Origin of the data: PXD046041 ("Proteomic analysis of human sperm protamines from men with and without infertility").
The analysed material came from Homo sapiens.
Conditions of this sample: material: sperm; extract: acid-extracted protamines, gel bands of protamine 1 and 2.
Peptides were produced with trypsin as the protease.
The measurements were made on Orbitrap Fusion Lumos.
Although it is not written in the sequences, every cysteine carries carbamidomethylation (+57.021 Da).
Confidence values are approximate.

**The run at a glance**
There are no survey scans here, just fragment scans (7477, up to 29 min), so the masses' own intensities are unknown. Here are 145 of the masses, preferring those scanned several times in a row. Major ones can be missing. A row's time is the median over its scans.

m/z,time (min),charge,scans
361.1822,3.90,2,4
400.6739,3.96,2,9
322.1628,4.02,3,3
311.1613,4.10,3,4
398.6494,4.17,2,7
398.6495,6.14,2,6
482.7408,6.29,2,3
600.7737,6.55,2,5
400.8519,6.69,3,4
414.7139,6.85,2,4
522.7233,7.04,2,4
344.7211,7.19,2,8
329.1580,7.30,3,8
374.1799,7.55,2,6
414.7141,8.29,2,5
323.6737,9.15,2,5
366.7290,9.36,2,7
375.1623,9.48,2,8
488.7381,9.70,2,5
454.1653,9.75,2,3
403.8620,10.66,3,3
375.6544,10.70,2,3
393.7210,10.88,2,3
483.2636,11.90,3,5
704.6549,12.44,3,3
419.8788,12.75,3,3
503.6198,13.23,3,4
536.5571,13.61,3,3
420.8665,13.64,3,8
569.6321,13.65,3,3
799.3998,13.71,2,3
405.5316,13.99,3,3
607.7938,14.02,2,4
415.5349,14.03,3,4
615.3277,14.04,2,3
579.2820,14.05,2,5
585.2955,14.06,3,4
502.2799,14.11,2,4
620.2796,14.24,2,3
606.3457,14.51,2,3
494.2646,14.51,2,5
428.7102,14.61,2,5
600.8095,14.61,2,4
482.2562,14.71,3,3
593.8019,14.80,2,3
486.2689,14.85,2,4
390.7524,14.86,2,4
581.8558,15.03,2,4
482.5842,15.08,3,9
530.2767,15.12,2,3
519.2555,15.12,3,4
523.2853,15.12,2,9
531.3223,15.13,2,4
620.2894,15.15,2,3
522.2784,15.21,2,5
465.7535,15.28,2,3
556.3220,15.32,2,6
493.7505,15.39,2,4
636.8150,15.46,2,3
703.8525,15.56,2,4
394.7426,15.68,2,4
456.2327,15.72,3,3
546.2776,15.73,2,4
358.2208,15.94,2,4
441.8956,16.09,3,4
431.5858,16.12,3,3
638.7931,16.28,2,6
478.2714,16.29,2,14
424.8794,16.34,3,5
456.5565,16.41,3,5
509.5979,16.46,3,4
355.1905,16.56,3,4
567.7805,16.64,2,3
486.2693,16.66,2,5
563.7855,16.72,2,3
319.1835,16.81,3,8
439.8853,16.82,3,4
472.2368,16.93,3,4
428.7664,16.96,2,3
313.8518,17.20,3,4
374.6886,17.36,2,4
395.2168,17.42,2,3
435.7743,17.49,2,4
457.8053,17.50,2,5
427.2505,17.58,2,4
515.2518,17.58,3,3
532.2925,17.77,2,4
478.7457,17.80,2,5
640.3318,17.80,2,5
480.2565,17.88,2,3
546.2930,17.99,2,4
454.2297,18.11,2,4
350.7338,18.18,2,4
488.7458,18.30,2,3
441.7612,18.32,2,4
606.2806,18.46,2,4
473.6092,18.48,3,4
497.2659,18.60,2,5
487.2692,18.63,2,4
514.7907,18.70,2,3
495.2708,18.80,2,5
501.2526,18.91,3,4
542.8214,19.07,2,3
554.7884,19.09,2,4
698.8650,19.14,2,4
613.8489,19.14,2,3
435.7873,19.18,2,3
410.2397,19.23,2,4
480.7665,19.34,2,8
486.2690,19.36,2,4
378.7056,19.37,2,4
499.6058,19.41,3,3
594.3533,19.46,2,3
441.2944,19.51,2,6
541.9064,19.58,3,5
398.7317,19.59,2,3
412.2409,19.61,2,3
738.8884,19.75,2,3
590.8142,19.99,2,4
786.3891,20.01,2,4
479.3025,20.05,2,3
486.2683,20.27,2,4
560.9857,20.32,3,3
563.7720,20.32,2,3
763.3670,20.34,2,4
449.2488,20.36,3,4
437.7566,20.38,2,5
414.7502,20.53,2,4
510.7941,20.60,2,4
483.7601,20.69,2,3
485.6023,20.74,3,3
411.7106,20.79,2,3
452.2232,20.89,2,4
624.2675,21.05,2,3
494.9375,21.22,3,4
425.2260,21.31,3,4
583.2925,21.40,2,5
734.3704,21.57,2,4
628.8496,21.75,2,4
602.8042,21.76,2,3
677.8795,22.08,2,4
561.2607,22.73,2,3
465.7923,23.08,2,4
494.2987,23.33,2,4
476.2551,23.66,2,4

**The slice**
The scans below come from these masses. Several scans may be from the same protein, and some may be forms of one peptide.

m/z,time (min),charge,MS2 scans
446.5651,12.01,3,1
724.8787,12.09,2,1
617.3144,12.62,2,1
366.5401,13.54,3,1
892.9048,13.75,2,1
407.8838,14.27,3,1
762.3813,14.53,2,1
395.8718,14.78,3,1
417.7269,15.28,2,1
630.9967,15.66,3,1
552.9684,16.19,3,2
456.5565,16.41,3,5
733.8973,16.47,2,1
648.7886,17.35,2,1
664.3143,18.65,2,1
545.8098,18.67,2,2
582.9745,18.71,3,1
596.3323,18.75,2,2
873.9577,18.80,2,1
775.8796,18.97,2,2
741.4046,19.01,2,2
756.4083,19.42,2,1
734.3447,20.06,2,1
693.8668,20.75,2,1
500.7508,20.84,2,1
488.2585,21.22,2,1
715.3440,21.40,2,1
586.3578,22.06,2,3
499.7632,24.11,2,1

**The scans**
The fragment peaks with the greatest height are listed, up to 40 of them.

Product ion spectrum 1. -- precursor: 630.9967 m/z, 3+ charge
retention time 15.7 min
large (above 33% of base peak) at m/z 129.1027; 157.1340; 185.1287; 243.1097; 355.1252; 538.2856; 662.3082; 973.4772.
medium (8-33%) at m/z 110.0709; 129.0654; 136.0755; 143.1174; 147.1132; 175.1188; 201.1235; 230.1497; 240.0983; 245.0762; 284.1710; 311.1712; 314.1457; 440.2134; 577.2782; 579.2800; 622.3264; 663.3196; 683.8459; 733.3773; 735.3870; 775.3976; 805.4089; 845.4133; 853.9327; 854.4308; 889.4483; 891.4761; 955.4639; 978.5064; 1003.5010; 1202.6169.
Proposed sequence: LAGNAVYTKPSFTQEHK
How sure: high, 90%
Ion assignments:
  110.07 immonium H
  129.10 y1-H2O
  136.08 immonium Y
  147.11 y1
  157.13 a2
  185.13 b2
  243.11 int. AGN
  284.17 y2
  314.15 int. AGNA
  845.41 y15-NH3^2
  853.93 y15^2
  854.43 y15^2 iso1
  889.45 y16^2
  955.46 y8-H2O
  973.48 y8
  1202.62 y10

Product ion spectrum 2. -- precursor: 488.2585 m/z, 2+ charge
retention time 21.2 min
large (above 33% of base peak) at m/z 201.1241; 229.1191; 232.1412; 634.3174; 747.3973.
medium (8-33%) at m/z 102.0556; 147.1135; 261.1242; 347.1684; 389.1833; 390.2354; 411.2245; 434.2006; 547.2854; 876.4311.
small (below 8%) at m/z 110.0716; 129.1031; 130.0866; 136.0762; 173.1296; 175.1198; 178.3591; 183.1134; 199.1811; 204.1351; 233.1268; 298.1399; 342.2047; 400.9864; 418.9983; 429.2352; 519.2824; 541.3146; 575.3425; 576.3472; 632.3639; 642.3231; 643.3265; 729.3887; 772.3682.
Proposed sequence: DLLSISDGR
How sure: very high, 99%
Ion assignments:
  175.12 y1
  201.12 a2
  229.12 b2
  232.14 y2
  342.20 b3
  347.17 y3
  411.22 b4-H2O
  429.24 b4
  434.20 y4
  547.29 y5
  634.32 y6
  729.39 y7-H2O
  747.40 y7

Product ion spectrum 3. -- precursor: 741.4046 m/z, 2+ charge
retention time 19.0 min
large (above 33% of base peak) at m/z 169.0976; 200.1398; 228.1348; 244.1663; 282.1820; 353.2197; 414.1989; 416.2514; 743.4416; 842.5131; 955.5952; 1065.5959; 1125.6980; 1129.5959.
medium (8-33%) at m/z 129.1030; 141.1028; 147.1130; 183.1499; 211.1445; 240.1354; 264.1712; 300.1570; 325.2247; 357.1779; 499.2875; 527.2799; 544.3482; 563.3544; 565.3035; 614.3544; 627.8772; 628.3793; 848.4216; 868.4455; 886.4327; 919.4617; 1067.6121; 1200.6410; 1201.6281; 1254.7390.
Proposed sequence: APLAPLASM(ox)PSSVPK
How sure: very high, 99%
Ion assignments:
  129.10 y1-H2O
  141.10 a2
  147.11 y1
  169.10 b2
  183.15 int. PL-CO
  211.14 int. PL
  244.17 y2
  264.17 b3-H2O
  282.18 b3
  325.22 y3-H2O
  353.22 b4
  499.29 y5-H2O
  563.35 b6
  565.30 y11^2
  614.35 y6
  848.42 y8
  919.46 y9
  1065.60 y11-CH4SO
  1129.60 y11
  1200.64 y12

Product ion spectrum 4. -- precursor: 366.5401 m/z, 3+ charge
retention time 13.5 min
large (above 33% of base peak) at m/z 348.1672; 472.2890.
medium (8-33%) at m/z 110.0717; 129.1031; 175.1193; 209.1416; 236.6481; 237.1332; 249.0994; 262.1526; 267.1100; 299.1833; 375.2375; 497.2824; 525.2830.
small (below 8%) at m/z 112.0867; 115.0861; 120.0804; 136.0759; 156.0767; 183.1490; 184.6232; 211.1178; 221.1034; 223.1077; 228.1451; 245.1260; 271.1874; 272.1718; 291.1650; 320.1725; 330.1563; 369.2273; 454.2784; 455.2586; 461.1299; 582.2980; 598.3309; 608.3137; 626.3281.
Proposed sequence: ARAPETPLSR
How sure: very high, 99%
Ion assignments:
  112.09 immonium R-NH3
  175.12 y1
  211.12 b2-NH3
  228.15 b2
  236.65 y4^2
  245.13 y2-NH3
  262.15 y2
  271.19 a3
  299.18 b3
  375.24 y3
  454.28 y4-H2O
  455.26 y4-NH3
  472.29 y4
  497.28 a5
  525.28 b5
  598.33 a6
  608.31 b6-H2O
  626.33 b6

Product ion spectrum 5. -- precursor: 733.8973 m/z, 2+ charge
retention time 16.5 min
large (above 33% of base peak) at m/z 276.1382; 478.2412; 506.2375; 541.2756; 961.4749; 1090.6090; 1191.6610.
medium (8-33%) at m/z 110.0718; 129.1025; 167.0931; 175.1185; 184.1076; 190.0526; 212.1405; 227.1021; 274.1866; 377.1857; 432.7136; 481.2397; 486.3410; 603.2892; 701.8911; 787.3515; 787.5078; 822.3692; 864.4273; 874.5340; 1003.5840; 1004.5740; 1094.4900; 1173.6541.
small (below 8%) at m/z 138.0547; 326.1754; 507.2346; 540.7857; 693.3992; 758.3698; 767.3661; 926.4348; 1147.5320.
Proposed sequence: M(ox)KTSESSTILVVR
How sure: very high, 99%
Ion assignments:
  175.12 y1
  212.14 b2-CH4SO
  274.19 y2
  276.14 b2
  377.19 b3
  486.34 y4
  787.51 y7
  874.53 y8
  1003.58 y9
  1090.61 y10
  1173.65 y11-H2O
  1191.66 y11

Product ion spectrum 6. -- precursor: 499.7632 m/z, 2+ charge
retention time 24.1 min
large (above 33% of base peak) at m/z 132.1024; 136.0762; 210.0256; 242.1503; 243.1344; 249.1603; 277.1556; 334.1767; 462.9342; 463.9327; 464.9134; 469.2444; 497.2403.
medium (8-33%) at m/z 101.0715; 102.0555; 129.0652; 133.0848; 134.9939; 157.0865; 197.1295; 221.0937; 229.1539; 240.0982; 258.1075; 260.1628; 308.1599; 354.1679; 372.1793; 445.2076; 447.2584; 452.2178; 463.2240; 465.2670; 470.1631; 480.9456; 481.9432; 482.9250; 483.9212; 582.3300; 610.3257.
Proposed sequence: YLGYLEQL
How sure: very high, 99%
Ion assignments:
  101.07 immonium Q
  102.06 immonium E
  132.10 y1
  136.08 immonium Y
  221.09 int. GY
  240.10 int. EQ-H2O
  242.15 y2-H2O
  243.13 y2-NH3
  249.16 a2
  258.11 int. EQ
  260.16 y2
  277.16 b2
  334.18 b3
  372.18 y3-NH3
  447.26 int. LGYL
  463.22 int. GYLE
  469.24 a4
  497.24 b4
  582.33 a5
  610.33 b5

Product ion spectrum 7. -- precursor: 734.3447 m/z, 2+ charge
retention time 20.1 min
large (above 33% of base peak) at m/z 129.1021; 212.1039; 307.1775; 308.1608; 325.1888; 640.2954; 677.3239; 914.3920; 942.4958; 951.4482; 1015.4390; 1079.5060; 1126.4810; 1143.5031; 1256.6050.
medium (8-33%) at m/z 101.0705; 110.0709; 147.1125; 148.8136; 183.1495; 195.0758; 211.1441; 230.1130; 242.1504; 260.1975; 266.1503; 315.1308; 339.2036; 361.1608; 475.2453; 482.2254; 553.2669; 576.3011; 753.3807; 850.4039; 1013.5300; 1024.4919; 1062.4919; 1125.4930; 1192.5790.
Proposed sequence: no confident match

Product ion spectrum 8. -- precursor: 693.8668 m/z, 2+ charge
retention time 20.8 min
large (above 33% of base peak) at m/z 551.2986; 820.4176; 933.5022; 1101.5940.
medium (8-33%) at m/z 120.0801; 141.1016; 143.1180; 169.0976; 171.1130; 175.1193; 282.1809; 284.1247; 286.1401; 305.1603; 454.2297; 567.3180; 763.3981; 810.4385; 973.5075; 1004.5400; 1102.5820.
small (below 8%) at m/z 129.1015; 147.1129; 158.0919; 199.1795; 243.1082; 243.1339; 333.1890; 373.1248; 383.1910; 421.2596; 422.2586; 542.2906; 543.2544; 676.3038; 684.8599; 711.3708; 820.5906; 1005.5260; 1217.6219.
Proposed sequence: GLDPALGSETLASR
How sure: very high, 99%
Ion assignments:
  141.10 int. PA-CO
  143.12 a2
  158.09 y1-NH3
  169.10 int. PA
  171.11 b2
  175.12 y1
  282.18 int. PAL
  284.12 int. DPA
  286.14 b3
  333.19 y3
  383.19 b4
  454.23 b5
  542.29 y11-H2O^2
  551.30 y11^2
  567.32 b6
  684.86 precursor-H2O^2
  711.37 b8
  763.40 y7
  820.42 y8
  933.50 y9
  1004.54 y10
  1101.59 y11

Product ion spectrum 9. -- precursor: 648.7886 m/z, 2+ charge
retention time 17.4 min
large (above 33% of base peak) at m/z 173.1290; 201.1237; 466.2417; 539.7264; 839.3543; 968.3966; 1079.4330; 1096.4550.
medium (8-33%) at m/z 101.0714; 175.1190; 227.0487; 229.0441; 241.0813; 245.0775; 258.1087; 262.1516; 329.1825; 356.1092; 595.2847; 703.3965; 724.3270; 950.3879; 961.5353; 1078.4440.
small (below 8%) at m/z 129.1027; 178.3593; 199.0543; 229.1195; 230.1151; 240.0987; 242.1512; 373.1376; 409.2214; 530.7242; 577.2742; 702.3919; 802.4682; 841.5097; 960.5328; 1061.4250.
Proposed sequence: SLQEDEEGFSR
How sure: very high, 99%
Ion assignments:
  101.07 immonium Q
  173.13 a2
  175.12 y1
  201.12 b2
  230.12 int. QE-CO
  240.10 int. QE-H2O
  242.15 int. LQ
  245.08 int. ED
  258.11 int. QE
  262.15 y2
  329.18 b3
  373.14 int. QED
  409.22 y3
  466.24 y4
  539.73 y9-H2O^2
  577.27 y5-H2O
  595.28 y5
  724.33 y6
  839.35 y7
  950.39 y8-H2O
  968.40 y8
  1078.44 y9-H2O
  1079.43 y9-NH3
  1096.46 y9

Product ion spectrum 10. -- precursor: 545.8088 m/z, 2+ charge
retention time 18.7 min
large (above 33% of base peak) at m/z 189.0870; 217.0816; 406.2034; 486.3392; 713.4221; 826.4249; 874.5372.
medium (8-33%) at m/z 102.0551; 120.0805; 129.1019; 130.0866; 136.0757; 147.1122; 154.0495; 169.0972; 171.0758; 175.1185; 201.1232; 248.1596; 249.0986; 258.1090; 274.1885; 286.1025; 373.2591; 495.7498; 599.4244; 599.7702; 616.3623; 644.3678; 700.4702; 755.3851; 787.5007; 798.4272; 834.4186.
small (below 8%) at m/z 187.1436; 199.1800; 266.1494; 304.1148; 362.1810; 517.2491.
Compared with scan 5, this peptide measures about 376.18 Da lighter. The peaks in common include that scan's y1, y2, y4, y7 and y8.
Proposed sequence: SESSTILVVR
How sure: very high, 99%
Ion assignments:
  102.06 immonium E
  175.12 y1
  189.09 a2
  217.08 b2
  274.19 y2
  286.10 b3-H2O
  304.11 b3
  373.26 y3
  486.34 y4
  599.42 y5
  700.47 y6
  787.50 y7
  874.54 y8

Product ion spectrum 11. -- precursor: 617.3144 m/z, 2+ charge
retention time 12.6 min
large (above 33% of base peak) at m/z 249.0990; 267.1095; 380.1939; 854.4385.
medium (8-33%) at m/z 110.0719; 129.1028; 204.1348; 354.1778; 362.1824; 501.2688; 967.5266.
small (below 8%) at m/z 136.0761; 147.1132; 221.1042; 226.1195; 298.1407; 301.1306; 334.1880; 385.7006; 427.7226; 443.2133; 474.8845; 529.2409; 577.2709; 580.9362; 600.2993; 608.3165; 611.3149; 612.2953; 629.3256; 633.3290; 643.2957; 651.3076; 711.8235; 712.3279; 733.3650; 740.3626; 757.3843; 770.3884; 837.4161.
Proposed sequence: EHLPQQPAEGK
How sure: very high, 99%
Ion assignments:
  110.07 immonium H
  129.10 y1-H2O
  147.11 y1
  204.13 y2
  226.12 int. PQ
  249.10 b2-H2O
  267.11 b2
  298.14 int. PAE
  354.18 int. PQQ
  362.18 b3-H2O
  380.19 b3
  427.72 y8^2
  501.27 y5
  608.32 precursor-H2O^2
  611.31 y6-H2O
  612.30 y6-NH3
  629.33 y6
  651.31 int. PQQPAE
  733.37 b6
  740.36 y7-NH3
  757.38 y7
  837.42 y8-NH3
  854.44 y8
  967.53 y9

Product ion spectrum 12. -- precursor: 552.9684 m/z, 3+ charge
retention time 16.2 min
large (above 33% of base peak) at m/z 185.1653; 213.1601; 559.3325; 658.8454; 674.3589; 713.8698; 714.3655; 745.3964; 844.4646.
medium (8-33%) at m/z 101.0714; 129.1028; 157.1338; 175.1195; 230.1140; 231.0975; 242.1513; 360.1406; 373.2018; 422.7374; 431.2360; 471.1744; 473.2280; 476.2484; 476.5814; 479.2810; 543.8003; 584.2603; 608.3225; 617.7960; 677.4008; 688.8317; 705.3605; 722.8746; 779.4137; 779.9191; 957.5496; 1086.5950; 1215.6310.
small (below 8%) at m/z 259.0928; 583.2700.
Proposed sequence: LNITEEQ(deam)QAVLNRK
How sure: very low, 35%
Other possibilities: LNITEEQQ(deam)AVLNRK [very low, 30%]; LNITEEQQAVLN(deam)RK [very low, 15%]; another sequence or form [very low, 20%]
The peaks do not settle the modification site.
Ion assignments, taking the likeliest candidate:
  101.07 immonium Q
  129.10 y1-H2O
  479.28 y8^2
  543.80 y9^2
  608.32 y10^2
  658.85 y11^2
  957.55 y8
  1086.60 y9
  1215.63 y10

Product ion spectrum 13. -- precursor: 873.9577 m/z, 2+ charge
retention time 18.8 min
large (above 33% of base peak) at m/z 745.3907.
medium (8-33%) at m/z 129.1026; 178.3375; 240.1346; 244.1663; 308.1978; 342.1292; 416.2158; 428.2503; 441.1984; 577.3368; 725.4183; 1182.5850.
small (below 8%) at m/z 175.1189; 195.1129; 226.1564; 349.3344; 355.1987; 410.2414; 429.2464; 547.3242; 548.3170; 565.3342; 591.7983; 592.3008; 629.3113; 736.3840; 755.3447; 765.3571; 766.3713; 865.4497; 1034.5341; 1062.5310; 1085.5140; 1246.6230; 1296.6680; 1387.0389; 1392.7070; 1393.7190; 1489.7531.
Proposed sequence: EKPPLPACEPSLPSPK
How sure: high, 90%
Ion assignments:
  129.10 y1-H2O
  195.11 int. PP
  226.16 y2-H2O
  240.13 b2-H2O
  244.17 y2
  308.20 int. PPL
  355.20 b3
  410.24 y4-H2O
  428.25 y4
  547.32 b5-H2O
  548.32 b5-NH3
  565.33 b5
  591.80 y11^2
  592.30 y11^2 iso1
  725.42 y7
  736.38 y14-H2O^2
  745.39 y14^2
  865.45 precursor-NH3^2
  1085.51 y10
  1182.59 y11
  1392.71 y13
  1393.72 y13 iso1
  1489.75 y14

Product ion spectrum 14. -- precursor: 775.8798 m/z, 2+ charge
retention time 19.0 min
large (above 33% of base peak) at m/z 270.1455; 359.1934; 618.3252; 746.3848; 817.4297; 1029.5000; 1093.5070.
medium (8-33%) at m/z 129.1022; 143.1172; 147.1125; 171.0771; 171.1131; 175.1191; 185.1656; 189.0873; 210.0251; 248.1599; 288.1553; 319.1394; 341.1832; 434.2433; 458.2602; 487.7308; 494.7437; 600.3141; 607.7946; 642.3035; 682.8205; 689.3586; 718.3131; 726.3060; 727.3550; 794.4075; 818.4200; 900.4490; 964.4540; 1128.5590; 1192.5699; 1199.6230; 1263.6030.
Proposed sequence: TSVAVEM(ox)AGAPSWTK
How sure: very high, 99%
Ion assignments:
  129.10 y1-H2O
  143.12 int. VA-CO
  147.11 y1
  171.08 b2-H2O
  171.11 int. VA
  189.09 b2
  248.16 y2
  270.15 b3-H2O
  288.16 b3
  341.18 b4-H2O
  359.19 b4
  434.24 y3
  458.26 b5
  600.31 y5-H2O
  618.33 y5
  689.36 y6
  746.38 y7
  817.43 y8
  964.45 y9
  1029.50 y10-CH4SO
  1093.51 y10
  1192.57 y11
  1263.60 y12

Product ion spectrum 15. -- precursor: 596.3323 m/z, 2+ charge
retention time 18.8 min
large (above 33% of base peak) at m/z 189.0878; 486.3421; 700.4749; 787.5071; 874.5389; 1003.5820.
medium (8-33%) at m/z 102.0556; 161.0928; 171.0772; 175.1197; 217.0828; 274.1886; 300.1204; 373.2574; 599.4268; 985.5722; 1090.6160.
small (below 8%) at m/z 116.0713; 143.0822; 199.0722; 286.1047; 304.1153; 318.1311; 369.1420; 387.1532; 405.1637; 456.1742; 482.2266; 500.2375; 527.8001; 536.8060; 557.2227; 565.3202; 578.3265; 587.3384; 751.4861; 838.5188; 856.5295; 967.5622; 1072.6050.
Compared with scan 10, the neutral mass is about 101.05 Da heavier. The peaks in common include scan 10's y1, y2, y3, y4, y5, y6, y7 and y8. Shifted by that mass: scan 10's b2 to 318.13 (b3 here), b3 to 405.16 (b4 here).
Proposed sequence: TSESSTILVVR
How sure: very high, 99%
Ion assignments:
  102.06 immonium E
  161.09 a2
  171.08 b2-H2O
  175.12 y1
  189.09 b2
  199.07 int. SE-H2O
  217.08 int. SE
  274.19 y2
  286.10 int. SES-H2O
  300.12 b3-H2O
  304.12 int. SES
  318.13 b3
  373.26 y3
  387.15 b4-H2O
  405.16 b4
  486.34 y4
  536.81 y10-H2O^2
  599.43 y5
  700.47 y6
  787.51 y7
  856.53 y8-H2O
  874.54 y8
  985.57 y9-H2O
  1003.58 y9
  1072.61 y10-H2O
  1090.62 y10

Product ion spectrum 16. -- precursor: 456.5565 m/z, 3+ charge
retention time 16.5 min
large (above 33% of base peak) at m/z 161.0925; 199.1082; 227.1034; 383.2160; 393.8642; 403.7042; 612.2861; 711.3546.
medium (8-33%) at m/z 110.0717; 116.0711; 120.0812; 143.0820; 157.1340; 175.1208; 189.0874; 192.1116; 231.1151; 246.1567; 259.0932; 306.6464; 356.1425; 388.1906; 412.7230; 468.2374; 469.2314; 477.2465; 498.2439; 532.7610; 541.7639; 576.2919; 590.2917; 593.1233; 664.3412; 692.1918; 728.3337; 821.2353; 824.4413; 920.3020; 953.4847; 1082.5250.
Proposed sequence: TSPEELVNDHAR
How sure: very high, 99%
Ion assignments:
  110.07 immonium H
  161.09 a2
  175.12 y1
  189.09 b2
  192.11 y3^2
  199.11 int. PE-CO
  227.10 int. PE
  246.16 y2
  259.09 int. EE
  306.65 y5^2
  383.22 y3
  393.86 y10^3
  412.72 y7^2
  468.24 y8-H2O^2
  469.23 int. PEEL
  477.25 y8^2
  498.24 y4
  532.76 y9-H2O^2
  541.76 y9^2
  590.29 y10^2
  612.29 y5
  711.35 y6
  824.44 y7
  953.48 y8
  1082.53 y9

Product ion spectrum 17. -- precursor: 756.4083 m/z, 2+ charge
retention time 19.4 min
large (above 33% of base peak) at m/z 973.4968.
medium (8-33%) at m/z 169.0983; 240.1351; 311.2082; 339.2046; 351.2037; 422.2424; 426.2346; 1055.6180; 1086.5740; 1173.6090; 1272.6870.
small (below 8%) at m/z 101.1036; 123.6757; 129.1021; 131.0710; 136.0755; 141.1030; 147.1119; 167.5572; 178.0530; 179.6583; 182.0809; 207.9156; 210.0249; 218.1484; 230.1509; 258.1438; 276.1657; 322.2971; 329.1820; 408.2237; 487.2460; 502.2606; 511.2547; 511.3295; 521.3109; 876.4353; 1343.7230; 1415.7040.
Proposed sequence: PAAVSLPTSSVPETR
How sure: very high, 99%
Ion assignments:
  141.10 a2
  169.10 b2
  240.14 b3
  258.14 int. AVS
  276.17 y2
  311.21 a4
  329.18 int. AAVS
  339.20 b4
  408.22 b5-H2O
  426.23 b5
  487.25 y9^2
  502.26 y4
  521.31 b6-H2O
  876.44 y8
  973.50 y9
  1086.57 y10
  1173.61 y11
  1272.69 y12
  1343.72 y13

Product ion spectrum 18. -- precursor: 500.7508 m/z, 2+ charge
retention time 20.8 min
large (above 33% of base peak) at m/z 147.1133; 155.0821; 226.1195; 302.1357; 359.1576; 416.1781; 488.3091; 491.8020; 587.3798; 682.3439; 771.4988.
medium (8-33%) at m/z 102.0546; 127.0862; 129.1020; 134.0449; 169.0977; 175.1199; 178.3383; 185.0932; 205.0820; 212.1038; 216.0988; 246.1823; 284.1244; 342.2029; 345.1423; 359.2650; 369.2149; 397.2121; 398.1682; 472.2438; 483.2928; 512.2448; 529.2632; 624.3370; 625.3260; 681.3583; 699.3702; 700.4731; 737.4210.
Proposed sequence: NTEALLGPAD
How sure: very high, 99%
Ion assignments:
  102.05 immonium E
  127.09 int. GP-CO
  134.04 y1
  155.08 int. GP
  169.10 int. PA
  205.08 y2
  216.10 b2
  226.12 int. GPA
  284.12 y3-H2O
  302.14 y3
  345.14 b3
  359.16 y4
  398.17 b4-H2O
  416.18 b4
  472.24 y5
  529.26 b5
  624.34 b6-H2O
  625.33 b6-NH3
  681.36 b7-H2O
  682.34 b7-NH3
  699.37 b7

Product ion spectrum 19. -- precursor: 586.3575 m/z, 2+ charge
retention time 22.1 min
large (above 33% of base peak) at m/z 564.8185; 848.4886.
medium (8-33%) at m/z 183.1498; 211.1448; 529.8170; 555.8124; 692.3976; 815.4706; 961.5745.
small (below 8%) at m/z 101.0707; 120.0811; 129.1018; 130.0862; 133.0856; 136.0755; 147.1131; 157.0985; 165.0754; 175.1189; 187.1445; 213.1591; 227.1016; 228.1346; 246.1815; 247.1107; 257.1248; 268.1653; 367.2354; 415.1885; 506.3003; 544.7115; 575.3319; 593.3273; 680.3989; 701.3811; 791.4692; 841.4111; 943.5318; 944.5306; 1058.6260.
Proposed sequence: LPLGVVSPYVK
How sure: very high, 99%
Ion assignments:
  129.10 y1-H2O
  130.09 y1-NH3
  136.08 immonium Y
  147.11 y1
  157.10 int. GV
  183.15 a2
  211.14 b2
  246.18 y2
  268.17 int. PLG
  367.24 int. PLGV
  506.30 y4
  529.82 y10^2
  593.33 y5
  692.40 y6
  791.47 y7
  848.49 y8
  961.57 y9
  1058.63 y10

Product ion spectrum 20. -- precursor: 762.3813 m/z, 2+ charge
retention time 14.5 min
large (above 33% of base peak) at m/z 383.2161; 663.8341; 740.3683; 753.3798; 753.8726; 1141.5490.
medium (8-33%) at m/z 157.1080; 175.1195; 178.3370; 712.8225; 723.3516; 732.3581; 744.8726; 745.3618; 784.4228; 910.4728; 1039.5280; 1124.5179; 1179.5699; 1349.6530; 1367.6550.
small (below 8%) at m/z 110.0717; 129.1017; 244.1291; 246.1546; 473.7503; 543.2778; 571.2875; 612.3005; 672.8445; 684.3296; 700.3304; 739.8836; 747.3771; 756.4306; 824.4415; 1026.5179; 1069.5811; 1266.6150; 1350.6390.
Compared with scan 16, this peptide measures about 156.10 Da heavier. Recurring here: scan 16's y1, y2, y3 and y7.
Proposed sequence: RTSPEELVNDHAR
How sure: very high, 99%
Ion assignments:
  110.07 immonium H
  157.11 y1-H2O
  175.12 y1
  246.15 y2
  383.22 y3
  571.29 b5
  684.33 y12^2
  700.33 b6
  753.38 precursor-H2O^2
  753.87 precursor-NH3^2
  824.44 y7
  1026.52 b9
  1124.52 b10-NH3
  1141.55 b10
  1179.57 y10
  1266.62 y11
  1349.65 b12
  1350.64 y12-NH3
  1367.66 y12

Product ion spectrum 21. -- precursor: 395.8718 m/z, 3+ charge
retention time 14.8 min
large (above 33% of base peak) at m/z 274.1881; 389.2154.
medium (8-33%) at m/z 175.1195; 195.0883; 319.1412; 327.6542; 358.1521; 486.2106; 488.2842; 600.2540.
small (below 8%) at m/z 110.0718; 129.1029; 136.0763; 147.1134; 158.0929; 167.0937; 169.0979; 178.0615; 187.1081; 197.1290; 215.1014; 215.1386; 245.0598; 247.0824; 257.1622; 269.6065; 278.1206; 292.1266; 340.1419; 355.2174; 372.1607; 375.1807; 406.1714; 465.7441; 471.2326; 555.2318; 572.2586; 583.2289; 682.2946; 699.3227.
Proposed sequence: ASPTSFHVSPR
How sure: low, 60%
Other possibilities: another sequence or form [low, 40%]
Ion assignments:
  110.07 immonium H
  158.09 y1-NH3
  175.12 y1
  465.74 y8^2
Likely co-fragmented peptide: GHYQNVVDVR (3+, m/z 396.20): b2 195.09, y2 274.19, b3 358.15, y3 389.22, b4 486.21, y4 488.28, b5 600.25, b6 699.32

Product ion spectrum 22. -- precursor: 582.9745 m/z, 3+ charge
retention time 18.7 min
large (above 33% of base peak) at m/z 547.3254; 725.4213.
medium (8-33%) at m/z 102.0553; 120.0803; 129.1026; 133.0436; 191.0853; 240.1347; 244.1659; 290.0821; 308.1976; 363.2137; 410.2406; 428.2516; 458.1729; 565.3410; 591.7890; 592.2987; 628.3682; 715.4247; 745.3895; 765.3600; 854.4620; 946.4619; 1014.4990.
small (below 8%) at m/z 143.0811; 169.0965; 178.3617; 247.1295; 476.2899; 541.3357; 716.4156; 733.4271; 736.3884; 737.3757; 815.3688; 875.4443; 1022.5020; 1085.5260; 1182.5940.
Same neutral mass as scan 13, at another charge and at about the same time. Shared peaks include that scan's b5, y2, y4, y7, y10, y11 and y14^2.
Proposed sequence: EKPPLPACEPSLPSPK
How sure: very high, 99%
Ion assignments:
  102.06 a1
  129.10 y1-H2O
  133.04 immonium C(cam)
  169.10 b3-H2O^2
  240.13 b2-H2O
  244.17 y2
  290.08 int. CE
  308.20 int. PPL
  363.21 y7^2
  410.24 y4-H2O
  428.25 y4
  458.17 int. PACE
  476.29 int. PPLPA
  541.34 y5
  547.33 b5-H2O
  565.34 b5
  628.37 y6
  725.42 y7
  733.43 b7
  736.39 y14-H2O^2
  745.39 y14^2
  854.46 y8
  875.44 b8-H2O
  1014.50 y9
  1022.50 b9
  1085.53 y10
  1182.59 y11

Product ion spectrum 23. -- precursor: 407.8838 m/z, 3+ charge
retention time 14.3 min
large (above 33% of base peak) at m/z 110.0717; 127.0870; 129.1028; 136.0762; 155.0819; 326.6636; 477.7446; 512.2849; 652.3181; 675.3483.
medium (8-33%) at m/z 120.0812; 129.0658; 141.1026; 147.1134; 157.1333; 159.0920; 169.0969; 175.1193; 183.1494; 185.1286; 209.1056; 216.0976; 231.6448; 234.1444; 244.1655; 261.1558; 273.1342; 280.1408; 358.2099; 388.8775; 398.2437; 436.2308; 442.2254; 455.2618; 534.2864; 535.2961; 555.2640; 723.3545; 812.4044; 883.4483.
Proposed sequence: GPIAAHYGGPGPK
How sure: very high, 99%
Ion assignments:
  110.07 immonium H
  127.09 a2
  129.10 y1-H2O
  136.08 immonium Y
  147.11 y1
  155.08 b2
  157.13 int. IA-CO
  185.13 int. IA
  209.11 int. AH
  244.17 y2
  280.14 int. AAH
  388.88 y12^3
  398.24 y4
  442.23 y9^2
  455.26 y5
  477.74 y10^2
  512.28 y6
  534.29 y11^2
  675.35 y7
  812.40 y8
  883.45 y9

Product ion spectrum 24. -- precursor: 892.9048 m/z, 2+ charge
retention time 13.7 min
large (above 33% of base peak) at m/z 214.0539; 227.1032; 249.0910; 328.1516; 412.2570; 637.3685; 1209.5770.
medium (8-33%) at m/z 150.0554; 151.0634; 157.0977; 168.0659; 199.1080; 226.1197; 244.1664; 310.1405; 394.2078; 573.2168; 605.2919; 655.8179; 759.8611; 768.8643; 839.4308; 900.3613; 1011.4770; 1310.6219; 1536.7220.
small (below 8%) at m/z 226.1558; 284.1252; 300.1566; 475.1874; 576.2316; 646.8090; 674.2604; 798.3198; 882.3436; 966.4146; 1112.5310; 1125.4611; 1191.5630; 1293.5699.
Proposed sequence: TM(ox)PETPTGDSDPQPAPK
How sure: very high, 99%
Ion assignments:
  199.11 int. TP
  226.12 int. PQ
  226.16 y2-H2O
  227.10 int. PE
  244.17 y2
  249.09 b2
  300.16 int. TPT
  310.14 int. PET-H2O
  328.15 int. PET
  394.21 int. PQPA
  412.26 y4
  475.19 b4
  573.22 int. PTGDSD
  576.23 b5
  605.29 y12^2
  637.37 y6
  646.81 y13-H2O^2
  655.82 y13^2
  759.86 y15-H2O^2
  768.86 y15^2
  839.43 y8
  1011.48 y10
  1112.53 y11
  1191.56 y12-H2O
  1209.58 y12
  1310.62 y13
  1536.72 y15

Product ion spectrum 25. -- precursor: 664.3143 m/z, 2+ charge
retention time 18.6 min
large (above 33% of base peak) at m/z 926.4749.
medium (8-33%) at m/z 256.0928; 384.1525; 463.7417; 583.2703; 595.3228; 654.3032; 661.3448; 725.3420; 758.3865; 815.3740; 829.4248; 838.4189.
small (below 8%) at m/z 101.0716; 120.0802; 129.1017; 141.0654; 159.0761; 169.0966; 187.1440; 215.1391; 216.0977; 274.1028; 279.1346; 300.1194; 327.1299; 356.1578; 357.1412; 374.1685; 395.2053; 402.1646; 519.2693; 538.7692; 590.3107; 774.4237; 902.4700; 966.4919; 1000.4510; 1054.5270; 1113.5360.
Proposed sequence: GTDGAPAYSIYGR
How sure: very high, 99%
Ion assignments:
  141.07 b2-H2O
  159.08 b2
  169.10 int. AP
  256.09 b3-H2O
  274.10 b3
  374.17 a5
  384.15 b5-H2O
  395.21 y3
  402.16 b5
  463.74 y8^2
  595.32 y5
  758.39 y6
  829.42 y7
  926.47 y8
  1054.53 y10

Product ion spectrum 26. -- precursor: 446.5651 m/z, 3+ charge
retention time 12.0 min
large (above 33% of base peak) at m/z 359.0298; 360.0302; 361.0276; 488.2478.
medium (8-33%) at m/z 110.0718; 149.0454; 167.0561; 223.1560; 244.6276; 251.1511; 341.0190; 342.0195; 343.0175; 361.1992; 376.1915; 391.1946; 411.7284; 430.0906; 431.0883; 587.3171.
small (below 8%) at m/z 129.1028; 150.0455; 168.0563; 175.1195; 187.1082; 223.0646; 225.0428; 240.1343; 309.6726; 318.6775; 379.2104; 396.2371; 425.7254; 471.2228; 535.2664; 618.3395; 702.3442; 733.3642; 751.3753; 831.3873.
Proposed sequence: HIQKEDVPSER
How sure: very high, 99%
Ion assignments:
  110.07 immonium H
  175.12 y1
  223.16 a2
  244.63 y4^2
  251.15 b2
  309.67 b5-H2O^2
  318.68 b5^2
  361.20 b3-H2O
  376.19 b6^2
  379.21 b3
  391.19 y3
  425.73 b7^2
  471.22 y4-NH3
  488.25 y4
  535.27 y9-H2O^2
  587.32 y5
  618.34 b5-H2O
  702.34 y6
  733.36 b6-H2O
  751.38 b6
  831.39 y7

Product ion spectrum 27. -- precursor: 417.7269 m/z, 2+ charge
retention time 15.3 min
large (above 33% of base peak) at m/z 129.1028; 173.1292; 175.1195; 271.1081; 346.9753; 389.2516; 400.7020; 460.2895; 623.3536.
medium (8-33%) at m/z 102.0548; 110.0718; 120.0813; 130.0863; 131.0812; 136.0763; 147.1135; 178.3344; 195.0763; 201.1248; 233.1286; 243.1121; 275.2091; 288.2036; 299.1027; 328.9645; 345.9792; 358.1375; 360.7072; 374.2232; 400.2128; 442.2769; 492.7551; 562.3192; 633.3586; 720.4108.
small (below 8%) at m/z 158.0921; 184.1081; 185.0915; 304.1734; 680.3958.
Proposed sequence: NPYATLR
How sure: very high, 99%
Ion assignments:
  136.08 immonium Y
  158.09 y1-NH3
  175.12 y1
  184.11 a2
  195.08 b2-NH3
  288.20 y2
  358.14 b3-NH3
  360.71 y6^2
  389.25 y3
  442.28 y4-H2O
  460.29 y4
  623.35 y5
  720.41 y6

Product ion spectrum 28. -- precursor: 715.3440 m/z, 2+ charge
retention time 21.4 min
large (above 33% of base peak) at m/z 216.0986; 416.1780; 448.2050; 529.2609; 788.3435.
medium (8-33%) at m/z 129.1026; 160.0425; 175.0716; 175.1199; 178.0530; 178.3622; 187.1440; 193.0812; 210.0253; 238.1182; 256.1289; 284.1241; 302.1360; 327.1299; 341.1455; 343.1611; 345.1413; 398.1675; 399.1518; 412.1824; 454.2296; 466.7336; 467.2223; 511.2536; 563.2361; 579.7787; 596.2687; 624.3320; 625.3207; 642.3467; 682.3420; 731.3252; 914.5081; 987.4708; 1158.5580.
Against scan 18, the neutral mass is about 429.19 Da heavier. The peaks in common include that scan's b2, b3, b4 and b5. Shifted by that mass: scan 18's y1 to 563.24 (y6 here), y3 to 731.33 (y8 here), y4 to 788.34 (y9 here).
Proposed sequence: NTEALLGPADPSASS
How sure: very high, 99%
Ion assignments:
  175.07 y2-H2O
  193.08 y2
  216.10 b2
  238.12 int. PSA-H2O
  256.13 int. PSA
  284.12 int. PAD
  302.14 int. TEA
  327.13 b3-H2O
  341.15 int. GPAD
  343.16 int. PSAS
  345.14 b3
  398.17 b4-H2O
  399.15 b4-NH3
  416.18 b4
  448.21 y5
  511.25 b5-H2O
  529.26 b5
  563.24 y6
  624.33 b6-H2O
  625.32 b6-NH3
  642.35 b6
  682.34 b7-NH3
  731.33 y8
  788.34 y9

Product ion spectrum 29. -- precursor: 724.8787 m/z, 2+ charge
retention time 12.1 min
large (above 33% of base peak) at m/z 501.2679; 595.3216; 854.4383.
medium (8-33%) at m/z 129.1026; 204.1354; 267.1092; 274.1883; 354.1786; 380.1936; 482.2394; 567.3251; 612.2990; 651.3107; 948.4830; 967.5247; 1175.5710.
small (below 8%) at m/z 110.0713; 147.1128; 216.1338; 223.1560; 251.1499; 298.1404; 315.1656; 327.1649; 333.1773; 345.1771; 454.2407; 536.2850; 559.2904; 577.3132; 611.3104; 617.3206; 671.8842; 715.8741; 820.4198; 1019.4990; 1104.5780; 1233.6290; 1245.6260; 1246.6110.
Against scan 11, the neutral mass is about 215.13 Da heavier. Recurring here: scan 11's y1, y2, y5, y8 and y9. Shifted by that mass: that scan's b2 to 482.24 (b4 here), b3 to 595.32 (b5 here), b6 to 948.48 (b8 here).
Proposed sequence: SKEHLPQQPAEGK
How sure: very high, 99%
Ion assignments:
  110.07 immonium H
  129.10 y1-H2O
  147.11 y1
  204.14 y2
  216.13 b2
  223.16 int. HL-CO
  251.15 int. HL
  267.11 int. EH
  298.14 int. PAE
  315.17 y6^2
  327.16 b3-H2O
  333.18 y3
  345.18 b3
  354.18 int. PQQ
  380.19 int. EHL
  454.24 a4
  482.24 b4
  501.27 y5
  567.33 a5
  577.31 b5-H2O
  595.32 b5
  611.31 y6-H2O
  612.30 y6-NH3
  617.32 y11^2
  651.31 int. PQQPAE
  715.87 precursor-H2O^2
  820.42 b7
  854.44 y8
  948.48 b8
  967.52 y9
  1104.58 y10
  1233.63 y11
  1245.63 b11

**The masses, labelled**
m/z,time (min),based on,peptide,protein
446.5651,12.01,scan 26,HIQKEDVPSER,"CSN1S1 of Bos taurus, a contaminant"
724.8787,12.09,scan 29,SKEHLPQQPAEGK,IQCN
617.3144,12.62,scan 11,EHLPQQPAEGK,IQCN
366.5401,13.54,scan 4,ARAPETPLSR,IQCN
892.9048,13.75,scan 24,TM(ox)PETPTGDSDPQPAPK,SPANXB1
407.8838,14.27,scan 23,GPIAAHYGGPGPK,CIMAP1B
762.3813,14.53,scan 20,RTSPEELVNDHAR,SPANXC (or a close relative)
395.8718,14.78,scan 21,ASPTSFHVSPR (uncertain),"SPATA31J1 (or a close relative), if the peptide is right"
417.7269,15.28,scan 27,NPYATLR,CFAP141 (or a close relative)
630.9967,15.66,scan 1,LAGNAVYTKPSFTQEHK,LRRC37A (or a close relative)
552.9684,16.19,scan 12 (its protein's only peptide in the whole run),LNITEEQ(deam)QAVLNRK (only a guess),"EML1, if the peptide is right (rests on one peptide)"
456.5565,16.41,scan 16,TSPEELVNDHAR,SPANXC (or a close relative)
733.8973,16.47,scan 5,M(ox)KTSESSTILVVR,SPANXB1 (or a close relative)
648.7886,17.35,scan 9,SLQEDEEGFSR,LRRC37A (or a close relative)
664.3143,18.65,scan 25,GTDGAPAYSIYGR,CIMAP1B
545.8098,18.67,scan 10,SESSTILVVR,SPANXB1 (or a close relative)
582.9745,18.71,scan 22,EKPPLPACEPSLPSPK,CYLC1
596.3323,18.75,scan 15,TSESSTILVVR,SPANXB1 (or a close relative)
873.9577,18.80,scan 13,EKPPLPACEPSLPSPK,CYLC1
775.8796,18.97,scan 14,TSVAVEM(ox)AGAPSWTK,IQCN
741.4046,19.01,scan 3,APLAPLASM(ox)PSSVPK,SPATA31J1 (or a close relative)
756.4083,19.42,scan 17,PAAVSLPTSSVPETR,MZT2A (or a close relative)
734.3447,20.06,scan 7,unknown,-
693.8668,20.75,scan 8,GLDPALGSETLASR,KNSTRN
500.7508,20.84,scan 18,NTEALLGPAD,IQCN
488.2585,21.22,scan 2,DLLSISDGR,MLF1
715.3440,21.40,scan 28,NTEALLGPADPSASS,IQCN
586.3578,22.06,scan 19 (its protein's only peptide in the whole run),LPLGVVSPYVK,SAXO4 (rests on one peptide)
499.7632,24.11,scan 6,YLGYLEQL,"CSN1S1 of Bos taurus, a contaminant"

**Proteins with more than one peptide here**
- Scans 1 and 9: 2 peptides of Leucine-rich repeat-containing protein 37A (LRRC37A, A6NMS7). These scans cover residues 1226-1242 and 1610-1620 of its 1700 residues. Each could also come from a close relative.
- Scans 4, 11, 14, 18, 28 and 29: 6 peptides of IQ domain-containing protein N (IQCN, Q9H0B3). These scans cover residues 61-73, 291-300, 622-636 and 1158-1172 of its 1180 residues.
- Scans 5, 10, 15 and 24: 4 peptides of Sperm protein associated with the nucleus on the X chromosome B1 (SPANXB1, Q9NS25). These scans cover residues 30-46 and 48-60 of its 103 residues. 3 of the peptides could also come from a close relative.
- Scans 6 and 26: 2 peptides of Alpha-S1-casein (CSN1S1, P02662, Bos taurus), a common contaminant. These scans cover residues 95-113 of its 214 residues.
- Scans 16 and 20: 2 peptides of Sperm protein associated with the nucleus on the X chromosome C (SPANXC, Q9NY87). These scans cover residues 61-73 of its 97 residues. Each could also come from a close relative.
- Scans 23 and 25: 2 peptides of Ciliary microtubule associated protein 1B (CIMAP1B, A8MYP8). These scans cover residues 17-29 and 80-92 of its 253 residues.